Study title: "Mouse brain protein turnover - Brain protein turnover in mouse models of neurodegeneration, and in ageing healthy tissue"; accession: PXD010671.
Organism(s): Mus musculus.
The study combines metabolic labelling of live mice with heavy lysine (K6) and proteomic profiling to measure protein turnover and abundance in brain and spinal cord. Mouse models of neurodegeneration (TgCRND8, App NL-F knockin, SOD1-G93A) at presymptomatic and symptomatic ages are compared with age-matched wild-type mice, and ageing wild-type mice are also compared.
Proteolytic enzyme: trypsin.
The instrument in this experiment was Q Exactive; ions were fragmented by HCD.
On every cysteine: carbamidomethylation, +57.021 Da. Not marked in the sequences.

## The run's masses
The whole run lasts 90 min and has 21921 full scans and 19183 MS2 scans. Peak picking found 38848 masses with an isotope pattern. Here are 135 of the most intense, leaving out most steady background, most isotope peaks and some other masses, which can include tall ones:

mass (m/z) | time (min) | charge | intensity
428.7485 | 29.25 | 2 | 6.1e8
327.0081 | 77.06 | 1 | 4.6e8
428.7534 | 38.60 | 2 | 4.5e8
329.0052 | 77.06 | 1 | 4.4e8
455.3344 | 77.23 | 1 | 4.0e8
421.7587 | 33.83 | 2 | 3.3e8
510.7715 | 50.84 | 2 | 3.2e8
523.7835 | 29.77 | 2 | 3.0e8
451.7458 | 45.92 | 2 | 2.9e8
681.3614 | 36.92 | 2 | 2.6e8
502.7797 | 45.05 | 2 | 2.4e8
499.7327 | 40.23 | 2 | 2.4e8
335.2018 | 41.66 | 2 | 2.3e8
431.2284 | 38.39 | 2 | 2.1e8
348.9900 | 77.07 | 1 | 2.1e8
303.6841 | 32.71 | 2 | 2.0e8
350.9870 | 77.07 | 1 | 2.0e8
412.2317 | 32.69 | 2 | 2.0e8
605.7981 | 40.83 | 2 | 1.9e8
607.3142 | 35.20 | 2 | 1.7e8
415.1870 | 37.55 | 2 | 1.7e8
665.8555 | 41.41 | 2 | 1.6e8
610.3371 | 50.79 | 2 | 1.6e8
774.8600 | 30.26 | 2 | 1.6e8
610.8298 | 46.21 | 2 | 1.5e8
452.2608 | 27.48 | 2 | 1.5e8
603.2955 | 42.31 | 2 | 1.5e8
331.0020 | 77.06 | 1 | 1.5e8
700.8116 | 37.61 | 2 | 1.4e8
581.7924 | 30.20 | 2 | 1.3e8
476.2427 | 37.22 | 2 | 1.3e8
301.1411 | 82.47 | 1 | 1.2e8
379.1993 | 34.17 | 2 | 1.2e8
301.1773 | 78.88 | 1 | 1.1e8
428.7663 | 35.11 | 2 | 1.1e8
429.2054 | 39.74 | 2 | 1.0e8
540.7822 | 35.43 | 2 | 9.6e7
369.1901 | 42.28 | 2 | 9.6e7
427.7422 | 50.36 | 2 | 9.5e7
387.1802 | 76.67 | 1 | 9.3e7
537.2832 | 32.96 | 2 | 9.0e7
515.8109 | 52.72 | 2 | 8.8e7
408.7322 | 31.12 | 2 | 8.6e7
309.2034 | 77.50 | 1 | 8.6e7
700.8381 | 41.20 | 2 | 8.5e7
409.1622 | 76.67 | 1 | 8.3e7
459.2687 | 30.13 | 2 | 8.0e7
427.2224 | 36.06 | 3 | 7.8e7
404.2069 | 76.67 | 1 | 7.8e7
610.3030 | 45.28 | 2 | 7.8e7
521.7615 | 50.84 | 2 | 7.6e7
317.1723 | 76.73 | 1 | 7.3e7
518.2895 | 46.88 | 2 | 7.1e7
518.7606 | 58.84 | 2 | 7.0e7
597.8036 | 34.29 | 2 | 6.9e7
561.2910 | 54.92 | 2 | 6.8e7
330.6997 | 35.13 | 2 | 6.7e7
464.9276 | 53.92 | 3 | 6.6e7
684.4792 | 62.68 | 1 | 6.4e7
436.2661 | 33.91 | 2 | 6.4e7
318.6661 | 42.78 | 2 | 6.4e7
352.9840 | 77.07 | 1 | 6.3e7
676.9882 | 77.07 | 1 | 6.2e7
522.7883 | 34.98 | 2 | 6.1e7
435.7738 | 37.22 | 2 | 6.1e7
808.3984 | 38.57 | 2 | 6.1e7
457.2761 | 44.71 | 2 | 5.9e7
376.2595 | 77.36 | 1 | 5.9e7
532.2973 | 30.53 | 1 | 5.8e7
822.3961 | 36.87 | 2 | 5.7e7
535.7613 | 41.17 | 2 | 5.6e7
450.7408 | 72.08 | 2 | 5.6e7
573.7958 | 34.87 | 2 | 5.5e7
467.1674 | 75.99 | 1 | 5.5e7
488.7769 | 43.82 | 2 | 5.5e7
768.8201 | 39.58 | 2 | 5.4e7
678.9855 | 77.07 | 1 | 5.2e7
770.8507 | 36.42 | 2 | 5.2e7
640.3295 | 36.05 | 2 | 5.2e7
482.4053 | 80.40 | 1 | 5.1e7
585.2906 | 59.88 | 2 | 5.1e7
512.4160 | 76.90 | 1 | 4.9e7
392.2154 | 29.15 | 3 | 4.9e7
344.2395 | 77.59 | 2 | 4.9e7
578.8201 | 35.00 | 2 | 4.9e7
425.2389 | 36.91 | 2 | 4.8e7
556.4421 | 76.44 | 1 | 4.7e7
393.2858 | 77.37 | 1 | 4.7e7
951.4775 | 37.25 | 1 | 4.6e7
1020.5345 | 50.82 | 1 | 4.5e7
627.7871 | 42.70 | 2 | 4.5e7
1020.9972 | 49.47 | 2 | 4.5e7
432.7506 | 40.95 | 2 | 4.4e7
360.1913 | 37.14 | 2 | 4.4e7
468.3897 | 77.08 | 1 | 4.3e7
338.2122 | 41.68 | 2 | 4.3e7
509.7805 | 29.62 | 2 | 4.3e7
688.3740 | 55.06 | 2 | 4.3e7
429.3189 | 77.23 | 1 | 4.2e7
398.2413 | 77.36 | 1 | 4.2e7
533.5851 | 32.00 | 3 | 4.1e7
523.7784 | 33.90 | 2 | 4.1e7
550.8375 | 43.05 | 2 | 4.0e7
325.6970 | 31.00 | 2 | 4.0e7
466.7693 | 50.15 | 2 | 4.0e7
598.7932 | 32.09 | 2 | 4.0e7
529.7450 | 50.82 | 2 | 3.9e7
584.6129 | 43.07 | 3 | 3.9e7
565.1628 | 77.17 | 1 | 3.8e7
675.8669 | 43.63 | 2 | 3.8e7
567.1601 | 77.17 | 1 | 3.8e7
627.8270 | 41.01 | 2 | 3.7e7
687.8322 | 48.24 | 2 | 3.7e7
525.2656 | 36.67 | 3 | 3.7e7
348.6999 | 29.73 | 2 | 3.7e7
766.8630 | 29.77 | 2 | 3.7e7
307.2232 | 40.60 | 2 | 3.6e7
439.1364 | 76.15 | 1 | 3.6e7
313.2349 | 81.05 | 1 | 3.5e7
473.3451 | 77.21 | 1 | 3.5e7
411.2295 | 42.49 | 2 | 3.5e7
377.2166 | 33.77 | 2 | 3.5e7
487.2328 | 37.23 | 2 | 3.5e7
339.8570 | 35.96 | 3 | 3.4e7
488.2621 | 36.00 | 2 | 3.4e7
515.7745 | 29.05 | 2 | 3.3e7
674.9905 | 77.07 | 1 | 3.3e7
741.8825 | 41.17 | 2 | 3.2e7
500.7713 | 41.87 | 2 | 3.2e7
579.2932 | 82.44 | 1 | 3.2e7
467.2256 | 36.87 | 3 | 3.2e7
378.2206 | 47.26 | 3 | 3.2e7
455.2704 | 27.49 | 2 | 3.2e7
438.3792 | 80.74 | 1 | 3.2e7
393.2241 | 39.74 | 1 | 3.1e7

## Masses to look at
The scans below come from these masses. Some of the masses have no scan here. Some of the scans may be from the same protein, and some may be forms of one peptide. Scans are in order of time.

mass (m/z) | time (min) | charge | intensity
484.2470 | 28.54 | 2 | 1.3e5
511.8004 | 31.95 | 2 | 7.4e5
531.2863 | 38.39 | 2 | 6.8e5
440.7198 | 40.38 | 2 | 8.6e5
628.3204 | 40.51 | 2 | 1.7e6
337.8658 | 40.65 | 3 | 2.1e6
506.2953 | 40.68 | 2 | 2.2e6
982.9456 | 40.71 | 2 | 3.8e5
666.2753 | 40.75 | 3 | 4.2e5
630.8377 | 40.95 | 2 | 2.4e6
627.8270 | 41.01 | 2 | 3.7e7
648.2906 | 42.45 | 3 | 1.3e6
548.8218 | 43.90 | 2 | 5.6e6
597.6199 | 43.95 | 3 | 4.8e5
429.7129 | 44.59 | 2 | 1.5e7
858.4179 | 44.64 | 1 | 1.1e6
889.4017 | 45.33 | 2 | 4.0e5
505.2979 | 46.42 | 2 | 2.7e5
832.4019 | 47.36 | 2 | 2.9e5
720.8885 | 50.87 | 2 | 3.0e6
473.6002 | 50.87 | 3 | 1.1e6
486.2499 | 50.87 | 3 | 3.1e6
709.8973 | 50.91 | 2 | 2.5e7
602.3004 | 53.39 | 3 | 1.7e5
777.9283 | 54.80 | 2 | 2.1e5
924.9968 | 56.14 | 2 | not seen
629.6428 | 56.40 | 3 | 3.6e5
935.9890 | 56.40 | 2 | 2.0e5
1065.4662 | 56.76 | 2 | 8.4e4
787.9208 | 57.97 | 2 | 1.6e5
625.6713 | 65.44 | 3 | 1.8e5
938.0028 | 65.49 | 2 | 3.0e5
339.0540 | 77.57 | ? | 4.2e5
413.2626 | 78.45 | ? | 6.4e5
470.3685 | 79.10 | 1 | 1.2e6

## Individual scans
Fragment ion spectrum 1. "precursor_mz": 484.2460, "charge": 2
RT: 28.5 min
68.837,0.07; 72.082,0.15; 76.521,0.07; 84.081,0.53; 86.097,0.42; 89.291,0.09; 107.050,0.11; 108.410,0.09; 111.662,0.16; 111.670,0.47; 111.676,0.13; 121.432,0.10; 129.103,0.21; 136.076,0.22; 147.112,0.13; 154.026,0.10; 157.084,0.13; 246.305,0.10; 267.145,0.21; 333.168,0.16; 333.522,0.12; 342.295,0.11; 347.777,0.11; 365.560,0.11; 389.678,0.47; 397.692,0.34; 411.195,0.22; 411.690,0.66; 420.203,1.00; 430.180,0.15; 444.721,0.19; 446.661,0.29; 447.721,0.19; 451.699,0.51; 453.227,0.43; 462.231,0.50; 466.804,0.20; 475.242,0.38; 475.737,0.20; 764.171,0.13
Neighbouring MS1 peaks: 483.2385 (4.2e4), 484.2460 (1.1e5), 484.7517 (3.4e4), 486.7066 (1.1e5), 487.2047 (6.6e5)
Ion assignments: no assignments
Best hit: no peptide assigned

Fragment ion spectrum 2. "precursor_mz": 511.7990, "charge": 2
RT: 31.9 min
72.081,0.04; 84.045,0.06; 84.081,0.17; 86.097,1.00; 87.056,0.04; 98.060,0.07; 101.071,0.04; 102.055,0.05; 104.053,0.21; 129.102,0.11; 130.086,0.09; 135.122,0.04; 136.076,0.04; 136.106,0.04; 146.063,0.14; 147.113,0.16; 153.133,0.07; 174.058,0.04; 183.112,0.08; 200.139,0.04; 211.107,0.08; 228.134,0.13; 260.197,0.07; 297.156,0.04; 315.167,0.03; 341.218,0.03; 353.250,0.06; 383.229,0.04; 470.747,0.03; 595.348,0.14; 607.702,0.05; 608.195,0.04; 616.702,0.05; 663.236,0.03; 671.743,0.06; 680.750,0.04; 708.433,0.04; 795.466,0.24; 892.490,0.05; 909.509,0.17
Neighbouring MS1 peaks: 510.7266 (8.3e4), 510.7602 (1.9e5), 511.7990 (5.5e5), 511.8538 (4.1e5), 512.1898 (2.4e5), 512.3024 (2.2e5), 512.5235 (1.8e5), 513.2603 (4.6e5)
Ion assignments:
153.133  y1
353.250  y3
595.348  y5
708.433  y6
795.466  y7
909.509  y8
228.134  b2
315.167  b3
135.122  y1-H2O
136.106  y1-NH3
892.490  y8-NH3
211.107  b2-NH3
297.156  b3-H2O
200.139  a2
84.045  immonium Q-NH3
86.097  immonium L/I
87.056  immonium N
101.071  immonium Q
Best hit: INSLNQSIK[+6.0201]
Match probability: 0.99

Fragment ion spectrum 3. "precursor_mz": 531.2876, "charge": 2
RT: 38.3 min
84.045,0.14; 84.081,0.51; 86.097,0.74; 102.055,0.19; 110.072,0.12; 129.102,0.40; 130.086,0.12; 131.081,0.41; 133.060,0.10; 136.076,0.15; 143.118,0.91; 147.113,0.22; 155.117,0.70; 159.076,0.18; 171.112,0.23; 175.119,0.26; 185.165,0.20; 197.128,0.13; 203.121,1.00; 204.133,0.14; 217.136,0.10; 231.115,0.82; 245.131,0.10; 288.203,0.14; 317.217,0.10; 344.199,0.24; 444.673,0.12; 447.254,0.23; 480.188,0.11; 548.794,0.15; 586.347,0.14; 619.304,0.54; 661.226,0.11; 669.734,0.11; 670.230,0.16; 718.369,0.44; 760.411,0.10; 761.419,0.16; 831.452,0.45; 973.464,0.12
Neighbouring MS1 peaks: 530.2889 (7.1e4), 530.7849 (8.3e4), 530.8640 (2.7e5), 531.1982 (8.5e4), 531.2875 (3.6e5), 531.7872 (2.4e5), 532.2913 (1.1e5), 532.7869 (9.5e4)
Ion assignments:
147.113  y1
204.133  y2
447.254  y5
619.304  y7
718.369  y8
831.452  y9
231.115  b2
344.199  b3
129.102  y1-H2O
130.086  y1-NH3
203.121  a2
217.136  internal ML-CO
245.131  internal ML
84.081  immonium K-NH3
86.097  immonium L/I
Best hit: VMLVGDSGVGK
Match probability: 0.99

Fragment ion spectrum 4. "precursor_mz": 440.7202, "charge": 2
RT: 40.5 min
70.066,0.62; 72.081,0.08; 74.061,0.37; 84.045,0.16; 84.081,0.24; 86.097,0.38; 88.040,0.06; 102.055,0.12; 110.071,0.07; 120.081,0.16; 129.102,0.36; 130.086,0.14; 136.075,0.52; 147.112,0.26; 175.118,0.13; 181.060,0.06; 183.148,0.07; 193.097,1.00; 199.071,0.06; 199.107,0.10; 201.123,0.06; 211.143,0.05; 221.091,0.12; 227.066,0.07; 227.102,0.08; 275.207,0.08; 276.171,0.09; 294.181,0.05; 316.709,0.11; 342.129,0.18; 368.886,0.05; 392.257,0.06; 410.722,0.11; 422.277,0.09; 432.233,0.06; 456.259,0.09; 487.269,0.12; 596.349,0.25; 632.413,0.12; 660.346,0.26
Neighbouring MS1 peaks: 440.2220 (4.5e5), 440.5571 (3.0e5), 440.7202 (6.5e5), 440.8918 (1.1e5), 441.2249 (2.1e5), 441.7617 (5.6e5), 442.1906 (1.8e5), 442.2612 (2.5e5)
Ion assignments: no assignments
Best hit: unassigned

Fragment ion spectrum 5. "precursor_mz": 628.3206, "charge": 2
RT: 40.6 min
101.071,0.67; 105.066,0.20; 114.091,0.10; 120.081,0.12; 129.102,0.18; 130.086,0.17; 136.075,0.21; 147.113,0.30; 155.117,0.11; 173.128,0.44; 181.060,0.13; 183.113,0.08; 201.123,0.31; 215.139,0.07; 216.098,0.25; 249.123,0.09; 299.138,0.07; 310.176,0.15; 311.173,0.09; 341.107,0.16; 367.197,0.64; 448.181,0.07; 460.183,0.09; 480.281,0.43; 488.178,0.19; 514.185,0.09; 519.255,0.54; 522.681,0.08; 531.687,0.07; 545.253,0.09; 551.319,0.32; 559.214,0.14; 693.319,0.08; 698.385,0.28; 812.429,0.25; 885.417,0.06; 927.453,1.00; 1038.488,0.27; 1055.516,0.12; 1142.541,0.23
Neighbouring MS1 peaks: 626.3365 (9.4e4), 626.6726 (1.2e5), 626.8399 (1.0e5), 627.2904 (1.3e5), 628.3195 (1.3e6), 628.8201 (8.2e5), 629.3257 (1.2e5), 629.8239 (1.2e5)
Ion assignments:
147.113  y1
310.176  y2
367.197  y3
480.281  y4
551.319  y5
698.385  y6
812.429  y7
927.453  y8
1055.516  y9
1142.541  y10
201.123  b2
129.102  y1-H2O
130.086  y1-NH3
1038.488  y9-NH3
183.113  b2-H2O
311.173  b3-H2O
173.128  a2
216.098  internal SQ
448.181  internal N[+0.9840]NFA
101.071  immonium Q
120.081  immonium F
136.075  immonium Y
Best hit: LSQN[+0.9840]NFALGYK
Match probability: 0.98

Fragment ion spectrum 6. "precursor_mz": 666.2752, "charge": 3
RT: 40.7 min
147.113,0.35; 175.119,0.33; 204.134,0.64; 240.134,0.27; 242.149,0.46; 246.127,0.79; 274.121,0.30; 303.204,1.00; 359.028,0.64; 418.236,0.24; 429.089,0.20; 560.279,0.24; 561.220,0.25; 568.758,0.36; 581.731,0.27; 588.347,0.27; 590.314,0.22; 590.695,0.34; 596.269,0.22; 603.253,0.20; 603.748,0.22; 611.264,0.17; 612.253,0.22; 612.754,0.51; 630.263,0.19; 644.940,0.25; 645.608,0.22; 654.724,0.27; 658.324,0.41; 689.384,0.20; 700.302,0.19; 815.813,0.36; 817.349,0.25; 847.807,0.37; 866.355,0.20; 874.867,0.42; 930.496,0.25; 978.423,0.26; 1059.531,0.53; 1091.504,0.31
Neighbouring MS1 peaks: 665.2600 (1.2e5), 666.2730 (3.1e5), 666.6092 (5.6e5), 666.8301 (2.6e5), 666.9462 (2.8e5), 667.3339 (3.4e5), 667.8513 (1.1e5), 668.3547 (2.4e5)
Ion assignments:
147.113  y1
204.134  y2
303.204  y3
590.314  y6
689.384  y7
700.302  y13^2
817.349  y15^2
874.867  y16^2
866.355  y16-NH3^2
644.940  parent-CH4SO^3
Best hit: M[+15.9949]TDSFTEQADQVTADVGK, carrying a calcium ion in place of two protons (+37.947 Da) at an undetermined site
Match probability: 0.90

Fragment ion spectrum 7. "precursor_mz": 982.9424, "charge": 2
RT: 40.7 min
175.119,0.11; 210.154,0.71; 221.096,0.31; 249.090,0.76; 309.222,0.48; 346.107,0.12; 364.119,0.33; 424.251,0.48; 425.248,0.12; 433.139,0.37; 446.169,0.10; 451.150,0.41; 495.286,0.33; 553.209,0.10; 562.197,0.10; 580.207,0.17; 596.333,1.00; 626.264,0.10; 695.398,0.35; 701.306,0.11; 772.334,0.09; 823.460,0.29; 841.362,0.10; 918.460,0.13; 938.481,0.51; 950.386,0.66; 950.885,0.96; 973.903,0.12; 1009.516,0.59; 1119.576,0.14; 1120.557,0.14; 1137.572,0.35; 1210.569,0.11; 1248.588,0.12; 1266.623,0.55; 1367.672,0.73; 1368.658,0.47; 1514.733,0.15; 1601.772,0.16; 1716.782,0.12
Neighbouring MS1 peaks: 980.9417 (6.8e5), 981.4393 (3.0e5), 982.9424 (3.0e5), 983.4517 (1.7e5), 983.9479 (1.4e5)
Ion assignments:
210.154  y2
309.222  y3
424.251  y4
495.286  y5
596.333  y6
695.398  y7
823.460  y8
938.481  y9
1009.516  y10
1137.572  y11
1266.623  y12
1367.672  y13
1514.733  y14
1601.772  y15
1716.782  y16
249.090  b2
364.119  b3
451.150  b4
1119.576  y11-H2O
1120.557  y11-NH3
346.107  b3-H2O
433.139  b4-H2O
580.207  b5-H2O
221.096  a2
Best hit: M[+15.9949]TDSFTEQADQVTADVGK[+6.0201]
Match probability: 0.99

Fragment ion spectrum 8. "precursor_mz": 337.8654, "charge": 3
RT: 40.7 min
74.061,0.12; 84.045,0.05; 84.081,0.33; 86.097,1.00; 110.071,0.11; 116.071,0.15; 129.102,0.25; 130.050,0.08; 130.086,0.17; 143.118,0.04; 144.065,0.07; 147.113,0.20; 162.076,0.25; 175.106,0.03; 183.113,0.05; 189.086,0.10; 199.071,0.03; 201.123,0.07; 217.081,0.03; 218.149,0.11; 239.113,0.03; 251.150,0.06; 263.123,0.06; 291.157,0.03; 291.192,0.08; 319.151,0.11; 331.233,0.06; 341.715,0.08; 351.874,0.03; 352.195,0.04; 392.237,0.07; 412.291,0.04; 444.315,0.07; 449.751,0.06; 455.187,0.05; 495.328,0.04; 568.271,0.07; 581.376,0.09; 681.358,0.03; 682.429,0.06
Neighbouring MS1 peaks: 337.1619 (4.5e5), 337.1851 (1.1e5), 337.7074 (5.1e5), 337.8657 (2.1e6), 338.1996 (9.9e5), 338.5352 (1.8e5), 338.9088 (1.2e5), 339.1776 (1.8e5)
Ion assignments:
147.113  y1
74.061  y1^2
218.149  y2
331.233  y3
444.315  y4
581.376  y5
291.192  y5^2
682.429  y6
341.715  y6^2
392.237  y7^2
449.751  y8^2
568.271  b5
681.358  b6
129.102  y1-H2O
130.086  y1-NH3
201.123  a2
189.086  internal DT-CO
199.071  internal DT-H2O
217.081  internal DT
239.113  internal TH
251.150  internal HL
352.195  internal THL
455.187  internal DTTH
84.081  immonium K-NH3
86.097  immonium L/I
110.071  immonium H
Best hit: LDTTHLLAK
Match probability: 0.99

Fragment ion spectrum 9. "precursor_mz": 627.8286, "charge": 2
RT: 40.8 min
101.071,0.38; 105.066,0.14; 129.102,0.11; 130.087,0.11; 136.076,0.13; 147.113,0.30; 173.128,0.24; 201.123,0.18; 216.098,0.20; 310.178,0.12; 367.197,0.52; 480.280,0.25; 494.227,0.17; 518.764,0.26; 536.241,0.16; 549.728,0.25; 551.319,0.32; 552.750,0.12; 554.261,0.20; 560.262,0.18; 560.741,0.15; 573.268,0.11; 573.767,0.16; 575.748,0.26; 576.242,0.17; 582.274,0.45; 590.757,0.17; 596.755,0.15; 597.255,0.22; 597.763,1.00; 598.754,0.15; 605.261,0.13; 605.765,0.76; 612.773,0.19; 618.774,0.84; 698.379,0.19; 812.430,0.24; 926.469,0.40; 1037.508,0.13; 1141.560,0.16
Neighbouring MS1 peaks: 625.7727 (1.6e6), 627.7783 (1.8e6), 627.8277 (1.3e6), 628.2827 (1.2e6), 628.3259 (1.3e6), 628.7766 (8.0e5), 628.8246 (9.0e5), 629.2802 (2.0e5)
Compared with scan 5, this peptide measures about 0.98 Da lighter. The peaks in common include scan 5's b2, y1, y2, y3, y4, y5, y6 and y7. Shifted by that mass: that scan's y8 to 926.469, y10 to 1141.560.
Ion assignments:
147.113  y1
310.178  y2
367.197  y3
480.280  y4
551.319  y5
698.379  y6
812.430  y7
926.469  y8
1141.560  y10
201.123  b2
129.102  y1-H2O
130.087  y1-NH3
1037.508  y9-NH3
173.128  a2
101.071  immonium Q
136.076  immonium Y
Best hit: LSQNNFALGYK
Match probability: 0.99

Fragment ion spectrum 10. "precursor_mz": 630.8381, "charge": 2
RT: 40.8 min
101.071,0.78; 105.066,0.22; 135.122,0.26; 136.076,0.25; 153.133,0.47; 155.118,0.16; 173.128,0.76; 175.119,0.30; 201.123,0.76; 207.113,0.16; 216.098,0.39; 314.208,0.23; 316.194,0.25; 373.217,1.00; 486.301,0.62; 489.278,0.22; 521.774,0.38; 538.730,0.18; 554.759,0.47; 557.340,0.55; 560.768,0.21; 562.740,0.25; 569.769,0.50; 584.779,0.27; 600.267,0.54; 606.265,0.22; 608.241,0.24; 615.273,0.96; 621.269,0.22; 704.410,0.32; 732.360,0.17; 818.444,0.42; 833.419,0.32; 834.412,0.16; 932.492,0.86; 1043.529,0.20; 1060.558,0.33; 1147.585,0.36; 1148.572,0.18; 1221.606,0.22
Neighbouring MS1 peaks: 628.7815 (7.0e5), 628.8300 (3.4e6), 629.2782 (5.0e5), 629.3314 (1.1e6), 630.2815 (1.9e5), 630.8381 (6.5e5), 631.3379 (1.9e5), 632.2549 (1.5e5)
Against scan 9, the neutral mass is about 6.02 Da heavier. Shared peaks include scan 9's b2. Shifted by that mass: scan 9's y1 to 153.133, y2 to 316.194, y3 to 373.217, y4 to 486.301, y5 to 557.340.
Ion assignments:
153.133  y1
316.194  y2
373.217  y3
486.301  y4
557.340  y5
704.410  y6
818.444  y7
932.492  y8
1060.558  y9
1147.585  y10
201.123  b2
135.122  y1-H2O
1043.529  y9-NH3
173.128  a2
216.098  internal SQ
101.071  immonium Q
136.076  immonium Y
Best hit: LSQNNFALGYK[+6.0201]
Match probability: 0.99

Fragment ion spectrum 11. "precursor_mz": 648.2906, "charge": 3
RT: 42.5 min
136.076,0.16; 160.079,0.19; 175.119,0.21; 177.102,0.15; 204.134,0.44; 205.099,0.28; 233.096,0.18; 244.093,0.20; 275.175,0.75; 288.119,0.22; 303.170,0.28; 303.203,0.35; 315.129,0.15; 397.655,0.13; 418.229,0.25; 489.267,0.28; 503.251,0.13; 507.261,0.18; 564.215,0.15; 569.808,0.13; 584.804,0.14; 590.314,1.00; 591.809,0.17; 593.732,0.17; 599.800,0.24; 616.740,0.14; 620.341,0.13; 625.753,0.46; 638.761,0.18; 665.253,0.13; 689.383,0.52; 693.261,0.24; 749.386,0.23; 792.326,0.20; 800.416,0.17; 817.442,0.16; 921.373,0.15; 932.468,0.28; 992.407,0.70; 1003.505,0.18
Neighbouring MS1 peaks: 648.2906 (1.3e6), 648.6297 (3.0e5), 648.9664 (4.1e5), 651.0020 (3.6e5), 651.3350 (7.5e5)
Relative to scan 6, this peptide measures about 53.95 Da lighter. The peaks in common include that scan's y2, y3, y6 and y7.
Ion assignments:
204.134  y2
303.203  y3
418.229  y4
489.267  y5
590.314  y6
689.383  y7
817.442  y8
932.468  y9
1003.505  y10
233.096  b2
800.416  y8-NH3
564.215  b5-H2O
205.099  a2
244.093  internal DQ
288.119  internal TAD
315.129  internal QAD
Best hit: MTDSFTEQADQVTADVGK
Match probability: 0.99

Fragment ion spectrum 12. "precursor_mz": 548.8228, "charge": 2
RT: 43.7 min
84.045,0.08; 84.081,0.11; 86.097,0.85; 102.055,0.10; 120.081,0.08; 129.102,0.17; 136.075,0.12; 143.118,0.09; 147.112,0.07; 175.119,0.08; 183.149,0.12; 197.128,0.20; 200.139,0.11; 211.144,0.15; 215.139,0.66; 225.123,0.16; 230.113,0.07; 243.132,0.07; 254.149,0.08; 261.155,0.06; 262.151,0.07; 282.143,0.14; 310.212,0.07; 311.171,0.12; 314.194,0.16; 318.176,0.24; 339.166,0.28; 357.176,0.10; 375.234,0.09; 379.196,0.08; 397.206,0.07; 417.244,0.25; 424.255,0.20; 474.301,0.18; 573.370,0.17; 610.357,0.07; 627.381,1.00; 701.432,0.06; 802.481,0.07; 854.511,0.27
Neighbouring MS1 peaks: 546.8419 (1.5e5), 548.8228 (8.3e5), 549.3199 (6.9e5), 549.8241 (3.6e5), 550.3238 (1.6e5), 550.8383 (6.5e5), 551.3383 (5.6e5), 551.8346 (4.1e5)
Ion assignments:
147.112  y1
261.155  y2
318.176  y3
417.244  y4
627.381  y6
314.194  y6^2
854.511  y9
243.132  b2
357.176  b4
129.102  y1-H2O
610.357  y6-NH3
225.123  b2-H2O
282.143  b3-H2O
339.166  b4-H2O
102.055  a1
215.139  a2
183.149  internal IP-CO
211.144  internal IP
310.212  internal PIV
84.045  immonium E-H2O
84.081  immonium K-NH3
86.097  immonium L/I
Best hit: ELGGIPIVGNK
Match probability: 0.99

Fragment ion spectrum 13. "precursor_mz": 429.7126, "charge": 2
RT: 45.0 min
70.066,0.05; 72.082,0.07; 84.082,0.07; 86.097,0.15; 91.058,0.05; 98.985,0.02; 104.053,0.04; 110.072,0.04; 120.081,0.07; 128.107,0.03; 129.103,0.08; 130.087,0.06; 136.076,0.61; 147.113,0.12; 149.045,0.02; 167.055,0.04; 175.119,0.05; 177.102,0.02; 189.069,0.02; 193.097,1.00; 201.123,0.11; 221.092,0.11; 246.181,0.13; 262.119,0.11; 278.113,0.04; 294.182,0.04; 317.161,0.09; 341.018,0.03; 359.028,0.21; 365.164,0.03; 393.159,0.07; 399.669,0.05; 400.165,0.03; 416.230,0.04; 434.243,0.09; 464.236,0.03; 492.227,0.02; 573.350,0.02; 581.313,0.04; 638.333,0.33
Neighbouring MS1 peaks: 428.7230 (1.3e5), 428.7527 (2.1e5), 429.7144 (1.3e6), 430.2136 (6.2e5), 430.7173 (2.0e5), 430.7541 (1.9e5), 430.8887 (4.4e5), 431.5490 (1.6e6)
Ion assignments:
147.113  y1
246.181  y2
434.243  y4
581.313  y5
638.333  y6
221.092  b2
278.113  b3
129.103  y1-H2O
130.087  y1-NH3
416.230  y4-H2O
193.097  a2
189.069  internal GM
262.119  internal GFG
393.159  internal GFGM
72.082  immonium V
84.082  immonium K-NH3
104.053  immonium M
120.081  immonium F
136.076  immonium Y
Best hit: GYGFGMVK
Match probability: 0.98

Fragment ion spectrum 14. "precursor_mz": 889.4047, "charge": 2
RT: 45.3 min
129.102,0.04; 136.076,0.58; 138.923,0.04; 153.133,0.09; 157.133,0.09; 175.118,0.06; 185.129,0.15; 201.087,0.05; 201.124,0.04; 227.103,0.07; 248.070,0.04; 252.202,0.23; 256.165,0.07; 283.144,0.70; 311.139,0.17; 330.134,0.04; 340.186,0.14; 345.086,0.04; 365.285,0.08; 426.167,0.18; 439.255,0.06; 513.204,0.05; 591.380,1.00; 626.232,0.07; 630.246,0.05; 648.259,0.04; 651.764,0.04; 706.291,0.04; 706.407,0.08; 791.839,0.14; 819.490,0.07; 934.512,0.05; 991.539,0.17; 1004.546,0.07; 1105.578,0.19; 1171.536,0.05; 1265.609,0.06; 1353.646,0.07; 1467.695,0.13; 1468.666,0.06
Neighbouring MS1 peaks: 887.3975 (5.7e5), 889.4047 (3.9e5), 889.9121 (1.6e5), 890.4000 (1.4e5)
Ion assignments:
153.133  y1
252.202  y2
365.285  y3
591.380  y5
706.407  y6
819.490  y7
934.512  y8
991.539  y9
1105.578  y10
1265.609  y11
311.139  b2
426.167  b3
513.204  b4
283.144  a2
227.103  internal PE
248.070  internal SC
340.186  internal PEI
439.255  internal PEIV
136.076  immonium Y
Best hit: YFDSCNGDLDPEIVK[+6.0201]
Match probability: 0.99

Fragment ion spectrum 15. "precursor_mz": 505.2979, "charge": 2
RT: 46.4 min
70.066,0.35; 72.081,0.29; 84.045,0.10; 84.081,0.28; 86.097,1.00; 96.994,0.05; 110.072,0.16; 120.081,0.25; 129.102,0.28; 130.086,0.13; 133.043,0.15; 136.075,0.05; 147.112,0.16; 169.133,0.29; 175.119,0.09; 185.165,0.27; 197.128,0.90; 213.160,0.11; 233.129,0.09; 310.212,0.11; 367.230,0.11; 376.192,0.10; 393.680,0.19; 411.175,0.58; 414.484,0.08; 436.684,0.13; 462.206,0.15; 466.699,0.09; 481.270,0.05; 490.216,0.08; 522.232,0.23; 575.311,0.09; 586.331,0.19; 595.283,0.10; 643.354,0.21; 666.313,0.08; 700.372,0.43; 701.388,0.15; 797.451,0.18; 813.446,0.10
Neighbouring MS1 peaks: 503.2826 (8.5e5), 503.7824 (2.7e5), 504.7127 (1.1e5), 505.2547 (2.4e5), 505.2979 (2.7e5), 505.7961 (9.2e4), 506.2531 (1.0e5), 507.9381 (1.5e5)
Ion assignments:
175.119  y1
376.192  y4
586.331  y6
643.354  y7
700.372  y8
813.446  y9
197.128  b2
310.212  b3
367.230  b4
169.133  a2
70.066  immonium P
86.097  immonium L/I
Best hit: [+26.0157]-LGLGGPIGSGR
Match probability: 0.85

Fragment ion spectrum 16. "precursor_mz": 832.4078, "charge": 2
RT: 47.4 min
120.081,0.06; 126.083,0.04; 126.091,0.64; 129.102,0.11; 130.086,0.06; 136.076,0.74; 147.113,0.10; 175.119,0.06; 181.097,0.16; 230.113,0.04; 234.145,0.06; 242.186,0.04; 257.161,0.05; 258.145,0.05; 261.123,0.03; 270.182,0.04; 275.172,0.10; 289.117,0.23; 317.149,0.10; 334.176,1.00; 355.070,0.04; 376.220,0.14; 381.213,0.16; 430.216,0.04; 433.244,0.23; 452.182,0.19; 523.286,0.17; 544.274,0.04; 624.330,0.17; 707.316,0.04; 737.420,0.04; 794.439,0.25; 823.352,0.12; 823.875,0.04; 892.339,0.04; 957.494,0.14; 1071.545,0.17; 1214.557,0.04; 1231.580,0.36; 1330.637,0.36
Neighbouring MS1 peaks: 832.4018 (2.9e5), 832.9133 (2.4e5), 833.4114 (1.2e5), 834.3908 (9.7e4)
Ion assignments:
147.113  y1
275.172  y2
376.220  y3
523.286  y4
624.330  y5
737.420  y6
794.439  y7
957.494  y8
1071.545  y9
1231.580  y10
1330.637  y11
334.176  b2
433.244  b3
707.316  b5
129.102  y1-H2O
130.086  y1-NH3
257.161  y2-H2O
258.145  y2-NH3
1214.557  y10-NH3
317.149  b2-NH3
230.113  internal TQ
120.081  immonium F
136.076  immonium Y
Best hit: [+42.0106]-YKVCNYGLTFTQK
Match probability: 0.80
Other candidates: YK[+42.0106]VCNYGLTFTQK (prob. 0.10)
The fragments leave the site open.

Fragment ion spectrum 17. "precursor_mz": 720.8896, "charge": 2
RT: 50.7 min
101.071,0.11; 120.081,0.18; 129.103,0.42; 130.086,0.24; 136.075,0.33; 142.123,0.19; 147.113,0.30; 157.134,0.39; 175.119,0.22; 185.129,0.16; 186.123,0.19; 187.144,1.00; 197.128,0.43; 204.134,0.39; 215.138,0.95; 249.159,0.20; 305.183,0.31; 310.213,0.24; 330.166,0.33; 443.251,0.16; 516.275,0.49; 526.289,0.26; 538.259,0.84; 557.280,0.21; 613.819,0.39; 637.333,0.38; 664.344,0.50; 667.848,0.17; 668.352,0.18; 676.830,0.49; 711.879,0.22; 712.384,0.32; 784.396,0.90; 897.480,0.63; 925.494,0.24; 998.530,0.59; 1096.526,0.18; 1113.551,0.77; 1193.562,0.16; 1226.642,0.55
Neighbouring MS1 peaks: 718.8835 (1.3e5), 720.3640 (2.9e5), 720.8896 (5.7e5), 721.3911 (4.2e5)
Ion assignments: no assignments
Best hit: no confident match

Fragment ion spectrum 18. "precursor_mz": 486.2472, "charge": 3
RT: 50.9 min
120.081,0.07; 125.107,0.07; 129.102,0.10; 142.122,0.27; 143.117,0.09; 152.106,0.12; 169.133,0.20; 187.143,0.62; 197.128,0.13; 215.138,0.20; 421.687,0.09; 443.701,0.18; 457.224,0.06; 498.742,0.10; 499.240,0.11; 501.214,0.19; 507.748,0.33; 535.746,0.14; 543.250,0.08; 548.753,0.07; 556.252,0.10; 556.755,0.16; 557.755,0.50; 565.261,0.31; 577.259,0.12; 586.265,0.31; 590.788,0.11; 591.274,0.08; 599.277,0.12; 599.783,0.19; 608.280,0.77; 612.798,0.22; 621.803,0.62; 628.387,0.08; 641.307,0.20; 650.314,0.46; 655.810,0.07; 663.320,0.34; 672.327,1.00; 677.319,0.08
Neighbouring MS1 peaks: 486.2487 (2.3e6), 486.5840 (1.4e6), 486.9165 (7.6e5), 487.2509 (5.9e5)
Ion assignments: no assignments
Best hit: no peptide assigned

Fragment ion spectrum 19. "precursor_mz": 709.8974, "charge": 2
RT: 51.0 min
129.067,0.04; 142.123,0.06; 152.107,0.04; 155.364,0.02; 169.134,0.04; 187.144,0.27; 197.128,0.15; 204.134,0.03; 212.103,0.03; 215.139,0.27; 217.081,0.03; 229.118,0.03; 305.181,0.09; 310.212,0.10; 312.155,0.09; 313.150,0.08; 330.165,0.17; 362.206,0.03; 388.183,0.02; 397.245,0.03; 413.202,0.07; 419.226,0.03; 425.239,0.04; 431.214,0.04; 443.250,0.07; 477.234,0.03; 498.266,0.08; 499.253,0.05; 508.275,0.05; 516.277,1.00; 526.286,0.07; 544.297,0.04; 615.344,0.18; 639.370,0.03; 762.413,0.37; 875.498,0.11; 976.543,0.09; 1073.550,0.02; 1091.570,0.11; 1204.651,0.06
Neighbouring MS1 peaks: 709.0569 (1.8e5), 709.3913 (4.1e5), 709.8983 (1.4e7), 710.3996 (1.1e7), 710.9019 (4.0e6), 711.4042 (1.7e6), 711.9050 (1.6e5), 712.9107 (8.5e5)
Ion assignments:
204.134  y2
305.181  y3
419.226  y4
516.277  y5
615.344  y6
762.413  y7
875.498  y8
976.543  y9
1091.570  y10
1204.651  y11
215.139  b2
443.250  b4
544.297  b5
498.266  y5-H2O
499.253  y5-NH3
197.128  b2-H2O
310.212  b3-H2O
425.239  b4-H2O
526.286  b5-H2O
639.370  b6-H2O
187.144  a2
212.103  internal PN
217.081  internal DT
229.118  internal LD
312.155  internal TLD-H2O
313.150  internal PNT
330.165  internal TLD
362.206  internal TIF
431.214  internal TLDT
477.234  internal DTIF
Best hit: LTLDTIFVPNTGK
Match probability: 0.99

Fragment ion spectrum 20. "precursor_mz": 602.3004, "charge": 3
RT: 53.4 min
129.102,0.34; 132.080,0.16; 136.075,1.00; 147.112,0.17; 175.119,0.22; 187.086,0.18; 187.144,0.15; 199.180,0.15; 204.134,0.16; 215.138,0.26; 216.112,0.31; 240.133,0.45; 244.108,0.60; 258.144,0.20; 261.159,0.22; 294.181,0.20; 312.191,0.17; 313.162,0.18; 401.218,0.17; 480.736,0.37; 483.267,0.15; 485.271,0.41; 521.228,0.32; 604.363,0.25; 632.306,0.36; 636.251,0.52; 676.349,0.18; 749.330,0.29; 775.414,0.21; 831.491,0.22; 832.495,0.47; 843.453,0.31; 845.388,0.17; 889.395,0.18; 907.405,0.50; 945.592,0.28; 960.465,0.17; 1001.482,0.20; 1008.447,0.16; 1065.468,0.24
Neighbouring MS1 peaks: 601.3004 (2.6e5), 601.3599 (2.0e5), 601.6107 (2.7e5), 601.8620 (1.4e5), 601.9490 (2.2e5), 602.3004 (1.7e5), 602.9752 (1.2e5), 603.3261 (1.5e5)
Ion assignments:
147.112  y1
261.159  y2
129.102  y1-H2O
Best hit: WMIPPEAKESMDKNK isolated at M+1
Match probability: 0.35

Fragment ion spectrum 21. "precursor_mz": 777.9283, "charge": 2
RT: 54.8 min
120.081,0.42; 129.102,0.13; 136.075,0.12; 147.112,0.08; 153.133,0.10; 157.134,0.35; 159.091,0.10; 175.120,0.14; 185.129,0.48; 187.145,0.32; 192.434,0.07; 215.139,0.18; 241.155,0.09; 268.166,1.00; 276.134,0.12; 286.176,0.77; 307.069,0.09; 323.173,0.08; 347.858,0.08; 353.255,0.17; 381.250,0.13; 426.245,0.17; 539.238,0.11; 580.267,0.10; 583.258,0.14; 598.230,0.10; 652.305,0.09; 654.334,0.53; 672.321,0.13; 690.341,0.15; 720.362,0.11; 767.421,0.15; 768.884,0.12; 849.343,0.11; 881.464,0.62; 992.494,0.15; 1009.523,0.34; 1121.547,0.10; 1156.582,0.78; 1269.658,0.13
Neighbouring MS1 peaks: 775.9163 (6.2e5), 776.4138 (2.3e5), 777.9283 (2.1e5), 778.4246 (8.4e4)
Ion assignments:
153.133  y1
426.245  y3
654.334  y5
767.421  y6
881.464  y7
1009.523  y8
1156.582  y9
1269.658  y10
185.129  b2
286.176  b3
992.494  y8-NH3
268.166  b3-H2O
381.250  b4-H2O
157.134  a2
187.145  internal LT-CO
215.139  internal LT
276.134  internal FQ
120.081  immonium F
Best hit: ALTLFQNINNCLK[+6.0201]
Match probability: 0.99

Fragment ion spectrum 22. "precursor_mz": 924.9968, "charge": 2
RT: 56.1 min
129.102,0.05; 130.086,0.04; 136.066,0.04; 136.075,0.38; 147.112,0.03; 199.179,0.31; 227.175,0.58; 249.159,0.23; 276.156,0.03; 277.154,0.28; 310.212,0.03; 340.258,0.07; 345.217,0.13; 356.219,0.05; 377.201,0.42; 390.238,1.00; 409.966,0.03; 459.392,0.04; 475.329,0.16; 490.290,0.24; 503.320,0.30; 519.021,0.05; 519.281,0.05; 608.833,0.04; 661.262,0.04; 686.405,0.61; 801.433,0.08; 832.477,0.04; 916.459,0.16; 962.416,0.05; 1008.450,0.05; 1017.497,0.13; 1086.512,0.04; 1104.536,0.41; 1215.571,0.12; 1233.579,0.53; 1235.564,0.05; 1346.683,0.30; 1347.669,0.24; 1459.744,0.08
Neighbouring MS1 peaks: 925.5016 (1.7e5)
Ion assignments:
147.112  y1
276.156  y2
377.201  y3
490.290  y4
686.405  y6
801.433  y7
916.459  y8
1017.497  y9
1104.536  y10
1233.579  y11
1459.744  y13
227.175  b2
390.238  b3
503.320  b4
832.477  b7
129.102  y1-H2O
130.086  y1-NH3
1215.571  y11-H2O
199.179  a2
475.329  a4
249.159  internal LY-CO
277.154  internal LY
310.212  internal PVI
356.219  internal LLE
519.281  internal YLLE
136.075  immonium Y
Best hit: LLYLLESTDDPVITEK
Match probability: 0.99

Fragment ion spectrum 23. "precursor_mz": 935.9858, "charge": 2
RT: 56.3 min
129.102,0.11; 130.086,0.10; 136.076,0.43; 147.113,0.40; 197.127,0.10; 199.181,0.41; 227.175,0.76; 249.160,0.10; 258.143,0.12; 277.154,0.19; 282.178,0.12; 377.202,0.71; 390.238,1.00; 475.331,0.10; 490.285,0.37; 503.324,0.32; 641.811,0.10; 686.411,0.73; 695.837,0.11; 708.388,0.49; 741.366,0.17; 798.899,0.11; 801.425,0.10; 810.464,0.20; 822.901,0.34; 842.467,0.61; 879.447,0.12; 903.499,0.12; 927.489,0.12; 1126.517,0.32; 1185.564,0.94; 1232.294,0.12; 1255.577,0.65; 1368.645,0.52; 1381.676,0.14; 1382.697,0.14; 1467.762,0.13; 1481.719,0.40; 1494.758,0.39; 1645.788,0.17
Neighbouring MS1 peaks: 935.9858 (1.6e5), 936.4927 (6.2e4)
Relative to scan 22, this peptide measures about 21.98 Da heavier. The peaks in common include that scan's b2, b3, b4, y1, y3, y4, y6 and y7. Shifted by that mass: scan 22's y10 to 1126.517, y11 to 1255.577, y13 to 1481.719.
Ion assignments:
147.113  y1
377.202  y3
490.285  y4
686.411  y6
801.425  y7
1126.517  y10
1255.577  y11
1368.645  y12
1481.719  y13
741.366  y13^2
822.901  y14^2
879.447  y15^2
227.175  b2
390.238  b3
503.324  b4
1185.564  b10
1381.676  b12
1494.758  b13
129.102  y1-H2O
130.086  y1-NH3
258.143  y2-H2O
199.181  a2
475.331  a4
927.489  parent-NH3^2
197.127  internal PV
249.160  internal LY-CO
277.154  internal LY
136.076  immonium Y
Best hit: LLYLLESTDDPVITEK with a sodium ion in place of a proton (+21.982 Da); the site is not settled
Match probability: 0.90

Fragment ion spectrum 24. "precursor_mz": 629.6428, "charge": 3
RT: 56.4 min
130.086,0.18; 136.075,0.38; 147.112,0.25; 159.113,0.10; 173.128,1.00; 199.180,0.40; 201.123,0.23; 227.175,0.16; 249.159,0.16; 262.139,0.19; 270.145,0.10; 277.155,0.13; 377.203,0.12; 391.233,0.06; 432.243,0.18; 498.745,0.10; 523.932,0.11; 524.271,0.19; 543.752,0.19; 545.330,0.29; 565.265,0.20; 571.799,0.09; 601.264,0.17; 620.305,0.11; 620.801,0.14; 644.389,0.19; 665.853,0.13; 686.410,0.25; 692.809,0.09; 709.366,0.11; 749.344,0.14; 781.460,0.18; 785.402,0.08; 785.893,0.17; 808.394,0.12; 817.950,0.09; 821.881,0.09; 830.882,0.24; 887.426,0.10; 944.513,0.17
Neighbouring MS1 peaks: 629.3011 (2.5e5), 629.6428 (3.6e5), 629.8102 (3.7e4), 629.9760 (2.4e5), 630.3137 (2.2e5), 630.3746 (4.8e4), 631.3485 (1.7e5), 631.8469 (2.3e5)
Ion assignments:
147.112  y1
377.203  y3
686.410  y6
692.809  y12^2
749.344  y13^2
830.882  y14^2
887.426  y15^2
227.175  b2
130.086  y1-NH3
821.881  y14-H2O^2
199.180  a2
136.075  immonium Y
Best hit: LLYLLESTDDPVITEK with a calcium ion in place of two protons (+37.947 Da); the site is not settled
Match probability: 0.40

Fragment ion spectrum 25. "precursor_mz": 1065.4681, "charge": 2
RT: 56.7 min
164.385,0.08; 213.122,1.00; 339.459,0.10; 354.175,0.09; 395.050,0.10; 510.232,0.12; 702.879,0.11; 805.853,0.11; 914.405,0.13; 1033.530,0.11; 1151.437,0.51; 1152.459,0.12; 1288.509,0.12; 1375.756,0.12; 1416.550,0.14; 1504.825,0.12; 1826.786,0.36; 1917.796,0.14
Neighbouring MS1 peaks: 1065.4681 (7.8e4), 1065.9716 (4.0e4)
Ion assignments:
213.122  y2
1151.437  y9
1288.509  y10
1416.550  y11
805.853  b14^2
1917.796  b16
Best hit: ISAEEALQHPYFSDFCPP with a sodium ion in place of a proton (+21.982 Da) (unlocalised)
Match probability: 0.40

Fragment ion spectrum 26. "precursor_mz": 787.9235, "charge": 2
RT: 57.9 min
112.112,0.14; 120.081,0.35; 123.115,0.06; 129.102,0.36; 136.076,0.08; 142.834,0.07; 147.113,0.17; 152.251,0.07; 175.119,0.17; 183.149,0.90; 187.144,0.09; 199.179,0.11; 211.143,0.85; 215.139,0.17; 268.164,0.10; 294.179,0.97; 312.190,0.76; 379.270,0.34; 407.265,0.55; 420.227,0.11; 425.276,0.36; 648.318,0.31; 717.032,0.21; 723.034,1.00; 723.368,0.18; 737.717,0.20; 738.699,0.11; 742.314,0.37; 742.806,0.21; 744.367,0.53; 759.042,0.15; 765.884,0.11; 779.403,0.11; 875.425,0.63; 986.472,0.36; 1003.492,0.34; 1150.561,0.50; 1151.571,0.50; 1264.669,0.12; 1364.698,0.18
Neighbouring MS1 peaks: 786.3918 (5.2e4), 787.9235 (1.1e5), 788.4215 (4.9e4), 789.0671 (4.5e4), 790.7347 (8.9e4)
Ion assignments:
147.113  y1
420.227  y3
648.318  y5
875.425  y7
1003.492  y8
1150.561  y9
1364.698  y11
211.143  b2
312.190  b3
425.276  b4
129.102  y1-H2O
744.367  y6-NH3
986.472  y8-NH3
294.179  b3-H2O
407.265  b4-H2O
183.149  a2
779.403  parent-NH3^2
187.144  internal LT-CO
215.139  internal LT
120.081  immonium F
1151.571  y9 M+1
Best hit: [+26.0157]-ALTLFQNINNCLK
Match probability: 0.90

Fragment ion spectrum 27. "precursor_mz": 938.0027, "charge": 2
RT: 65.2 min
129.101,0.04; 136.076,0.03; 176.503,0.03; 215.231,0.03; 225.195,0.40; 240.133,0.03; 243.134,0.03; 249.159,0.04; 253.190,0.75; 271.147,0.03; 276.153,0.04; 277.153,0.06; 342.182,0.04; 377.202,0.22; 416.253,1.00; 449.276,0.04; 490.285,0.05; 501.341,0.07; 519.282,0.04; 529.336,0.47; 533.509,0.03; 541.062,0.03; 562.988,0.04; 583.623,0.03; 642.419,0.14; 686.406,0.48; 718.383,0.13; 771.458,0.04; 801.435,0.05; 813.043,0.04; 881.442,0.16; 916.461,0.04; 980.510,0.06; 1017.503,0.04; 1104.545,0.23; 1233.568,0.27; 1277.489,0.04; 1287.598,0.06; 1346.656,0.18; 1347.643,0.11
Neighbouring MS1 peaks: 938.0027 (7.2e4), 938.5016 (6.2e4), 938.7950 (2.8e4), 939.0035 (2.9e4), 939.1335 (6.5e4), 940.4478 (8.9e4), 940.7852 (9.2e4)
Relative to scan 22, this peptide measures about 26.01 Da heavier. The peaks in common include that scan's y3, y4, y6, y7, y8, y9, y10 and y11. Moved by the same mass: scan 22's b2 to 253.190, b3 to 416.253, b4 to 529.336.
Ion assignments:
276.153  y2
377.202  y3
490.285  y4
686.406  y6
801.435  y7
916.461  y8
1017.503  y9
1104.545  y10
1233.568  y11
1346.656  y12
253.190  b2
416.253  b3
529.336  b4
642.419  b5
771.458  b6
129.101  y1-H2O
225.195  a2
501.341  a4
243.134  internal LE
249.159  internal LY-CO
277.153  internal LY
519.282  internal YLLE
136.076  immonium Y
Best hit: [+26.0157]-LLYLLESTDDPVITEK
Match probability: 0.90

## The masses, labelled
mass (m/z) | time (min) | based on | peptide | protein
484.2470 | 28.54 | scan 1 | unknown | -
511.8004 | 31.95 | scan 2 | INSLNQSIK[+6.0201] | Armc10
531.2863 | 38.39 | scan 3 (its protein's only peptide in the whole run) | VMLVGDSGVGK | Rab26 (rests on one peptide)
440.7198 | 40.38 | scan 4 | unknown | -
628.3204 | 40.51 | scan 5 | LSQN[+0.9840]NFALGYK | Vdac3
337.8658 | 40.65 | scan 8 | LDTTHLLAK | Sdr39u1
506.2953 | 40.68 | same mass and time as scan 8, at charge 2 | LDTTHLLAK | Sdr39u1
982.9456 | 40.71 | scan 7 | M[+15.9949]TDSFTEQADQVTADVGK[+6.0201] | Qdpr
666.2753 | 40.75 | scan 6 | M[+15.9949]TDSFTEQADQVTADVGK plus a calcium ion in place of two protons (+37.947 Da), site not determined | Qdpr
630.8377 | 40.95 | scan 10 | LSQNNFALGYK[+6.0201] | Vdac3
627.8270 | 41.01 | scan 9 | LSQNNFALGYK | Vdac3
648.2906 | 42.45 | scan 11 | MTDSFTEQADQVTADVGK | Qdpr
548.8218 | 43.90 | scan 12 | ELGGIPIVGNK | Armc10
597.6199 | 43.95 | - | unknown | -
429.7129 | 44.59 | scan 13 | GYGFGMVK | Vdac3
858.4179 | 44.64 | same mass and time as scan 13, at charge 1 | GYGFGMVK | Vdac3
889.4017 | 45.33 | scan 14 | YFDSCNGDLDPEIVK[+6.0201] | Cdk5
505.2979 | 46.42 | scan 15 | [+26.0157]-LGLGGPIGSGR | Sdr39u1
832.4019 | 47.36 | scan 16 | [+42.0106]-YKVCNYGLTFTQK (site uncertain) | Vdac3
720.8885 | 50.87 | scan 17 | unknown | -
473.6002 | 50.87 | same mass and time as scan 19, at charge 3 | LTLDTIFVPNTGK | Vdac3
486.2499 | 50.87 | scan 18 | unknown | -
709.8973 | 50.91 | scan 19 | LTLDTIFVPNTGK | Vdac3
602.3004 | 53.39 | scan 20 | WMIPPEAKESMDKNK isolated at M+1 (only a guess) | Idh3a, if the peptide is right
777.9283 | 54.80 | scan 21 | ALTLFQNINNCLK[+6.0201] | Armc10
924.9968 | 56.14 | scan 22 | LLYLLESTDDPVITEK | Armc10
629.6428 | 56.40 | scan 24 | LLYLLESTDDPVITEK plus a calcium ion in place of two protons (+37.947 Da), site not determined (only a guess) | Armc10, if the peptide is right
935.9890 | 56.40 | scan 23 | LLYLLESTDDPVITEK plus a sodium ion in place of a proton (+21.982 Da), site not determined | Armc10
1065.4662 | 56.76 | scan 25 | ISAEEALQHPYFSDFCPP with a sodium ion in place of a proton (+21.982 Da) (unlocalised) (only a guess) | Cdk5, if the peptide is right
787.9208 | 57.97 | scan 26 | [+26.0157]-ALTLFQNINNCLK | Armc10
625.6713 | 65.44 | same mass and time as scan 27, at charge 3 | [+26.0157]-LLYLLESTDDPVITEK | Armc10
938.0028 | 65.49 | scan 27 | [+26.0157]-LLYLLESTDDPVITEK | Armc10
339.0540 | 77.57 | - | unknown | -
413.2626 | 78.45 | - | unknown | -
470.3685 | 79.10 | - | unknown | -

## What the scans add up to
- Scans 2, 12, 21, 22, 23, 26 and 27: 4 peptides of Armadillo repeat-containing protein 10 (Armc10, Q9D0L7). These scans cover residues 64-79, 99-118 and 243-255 of its 306 residues. Scan 24 may belong here too.
- Scans 5, 9, 10, 13, 16 and 19: 4 peptides of Non-selective voltage-gated ion channel VDAC3 (Vdac3, Q60931). These scans cover residues 21-28, 62-74, 97-109 and 164-174 of its 283 residues.
- Scans 8 and 15: 2 peptides of Epimerase family protein SDR39U1 (Sdr39u1, Q5M8N4). These scans cover residues 83-91 and 177-187 of its 293 residues.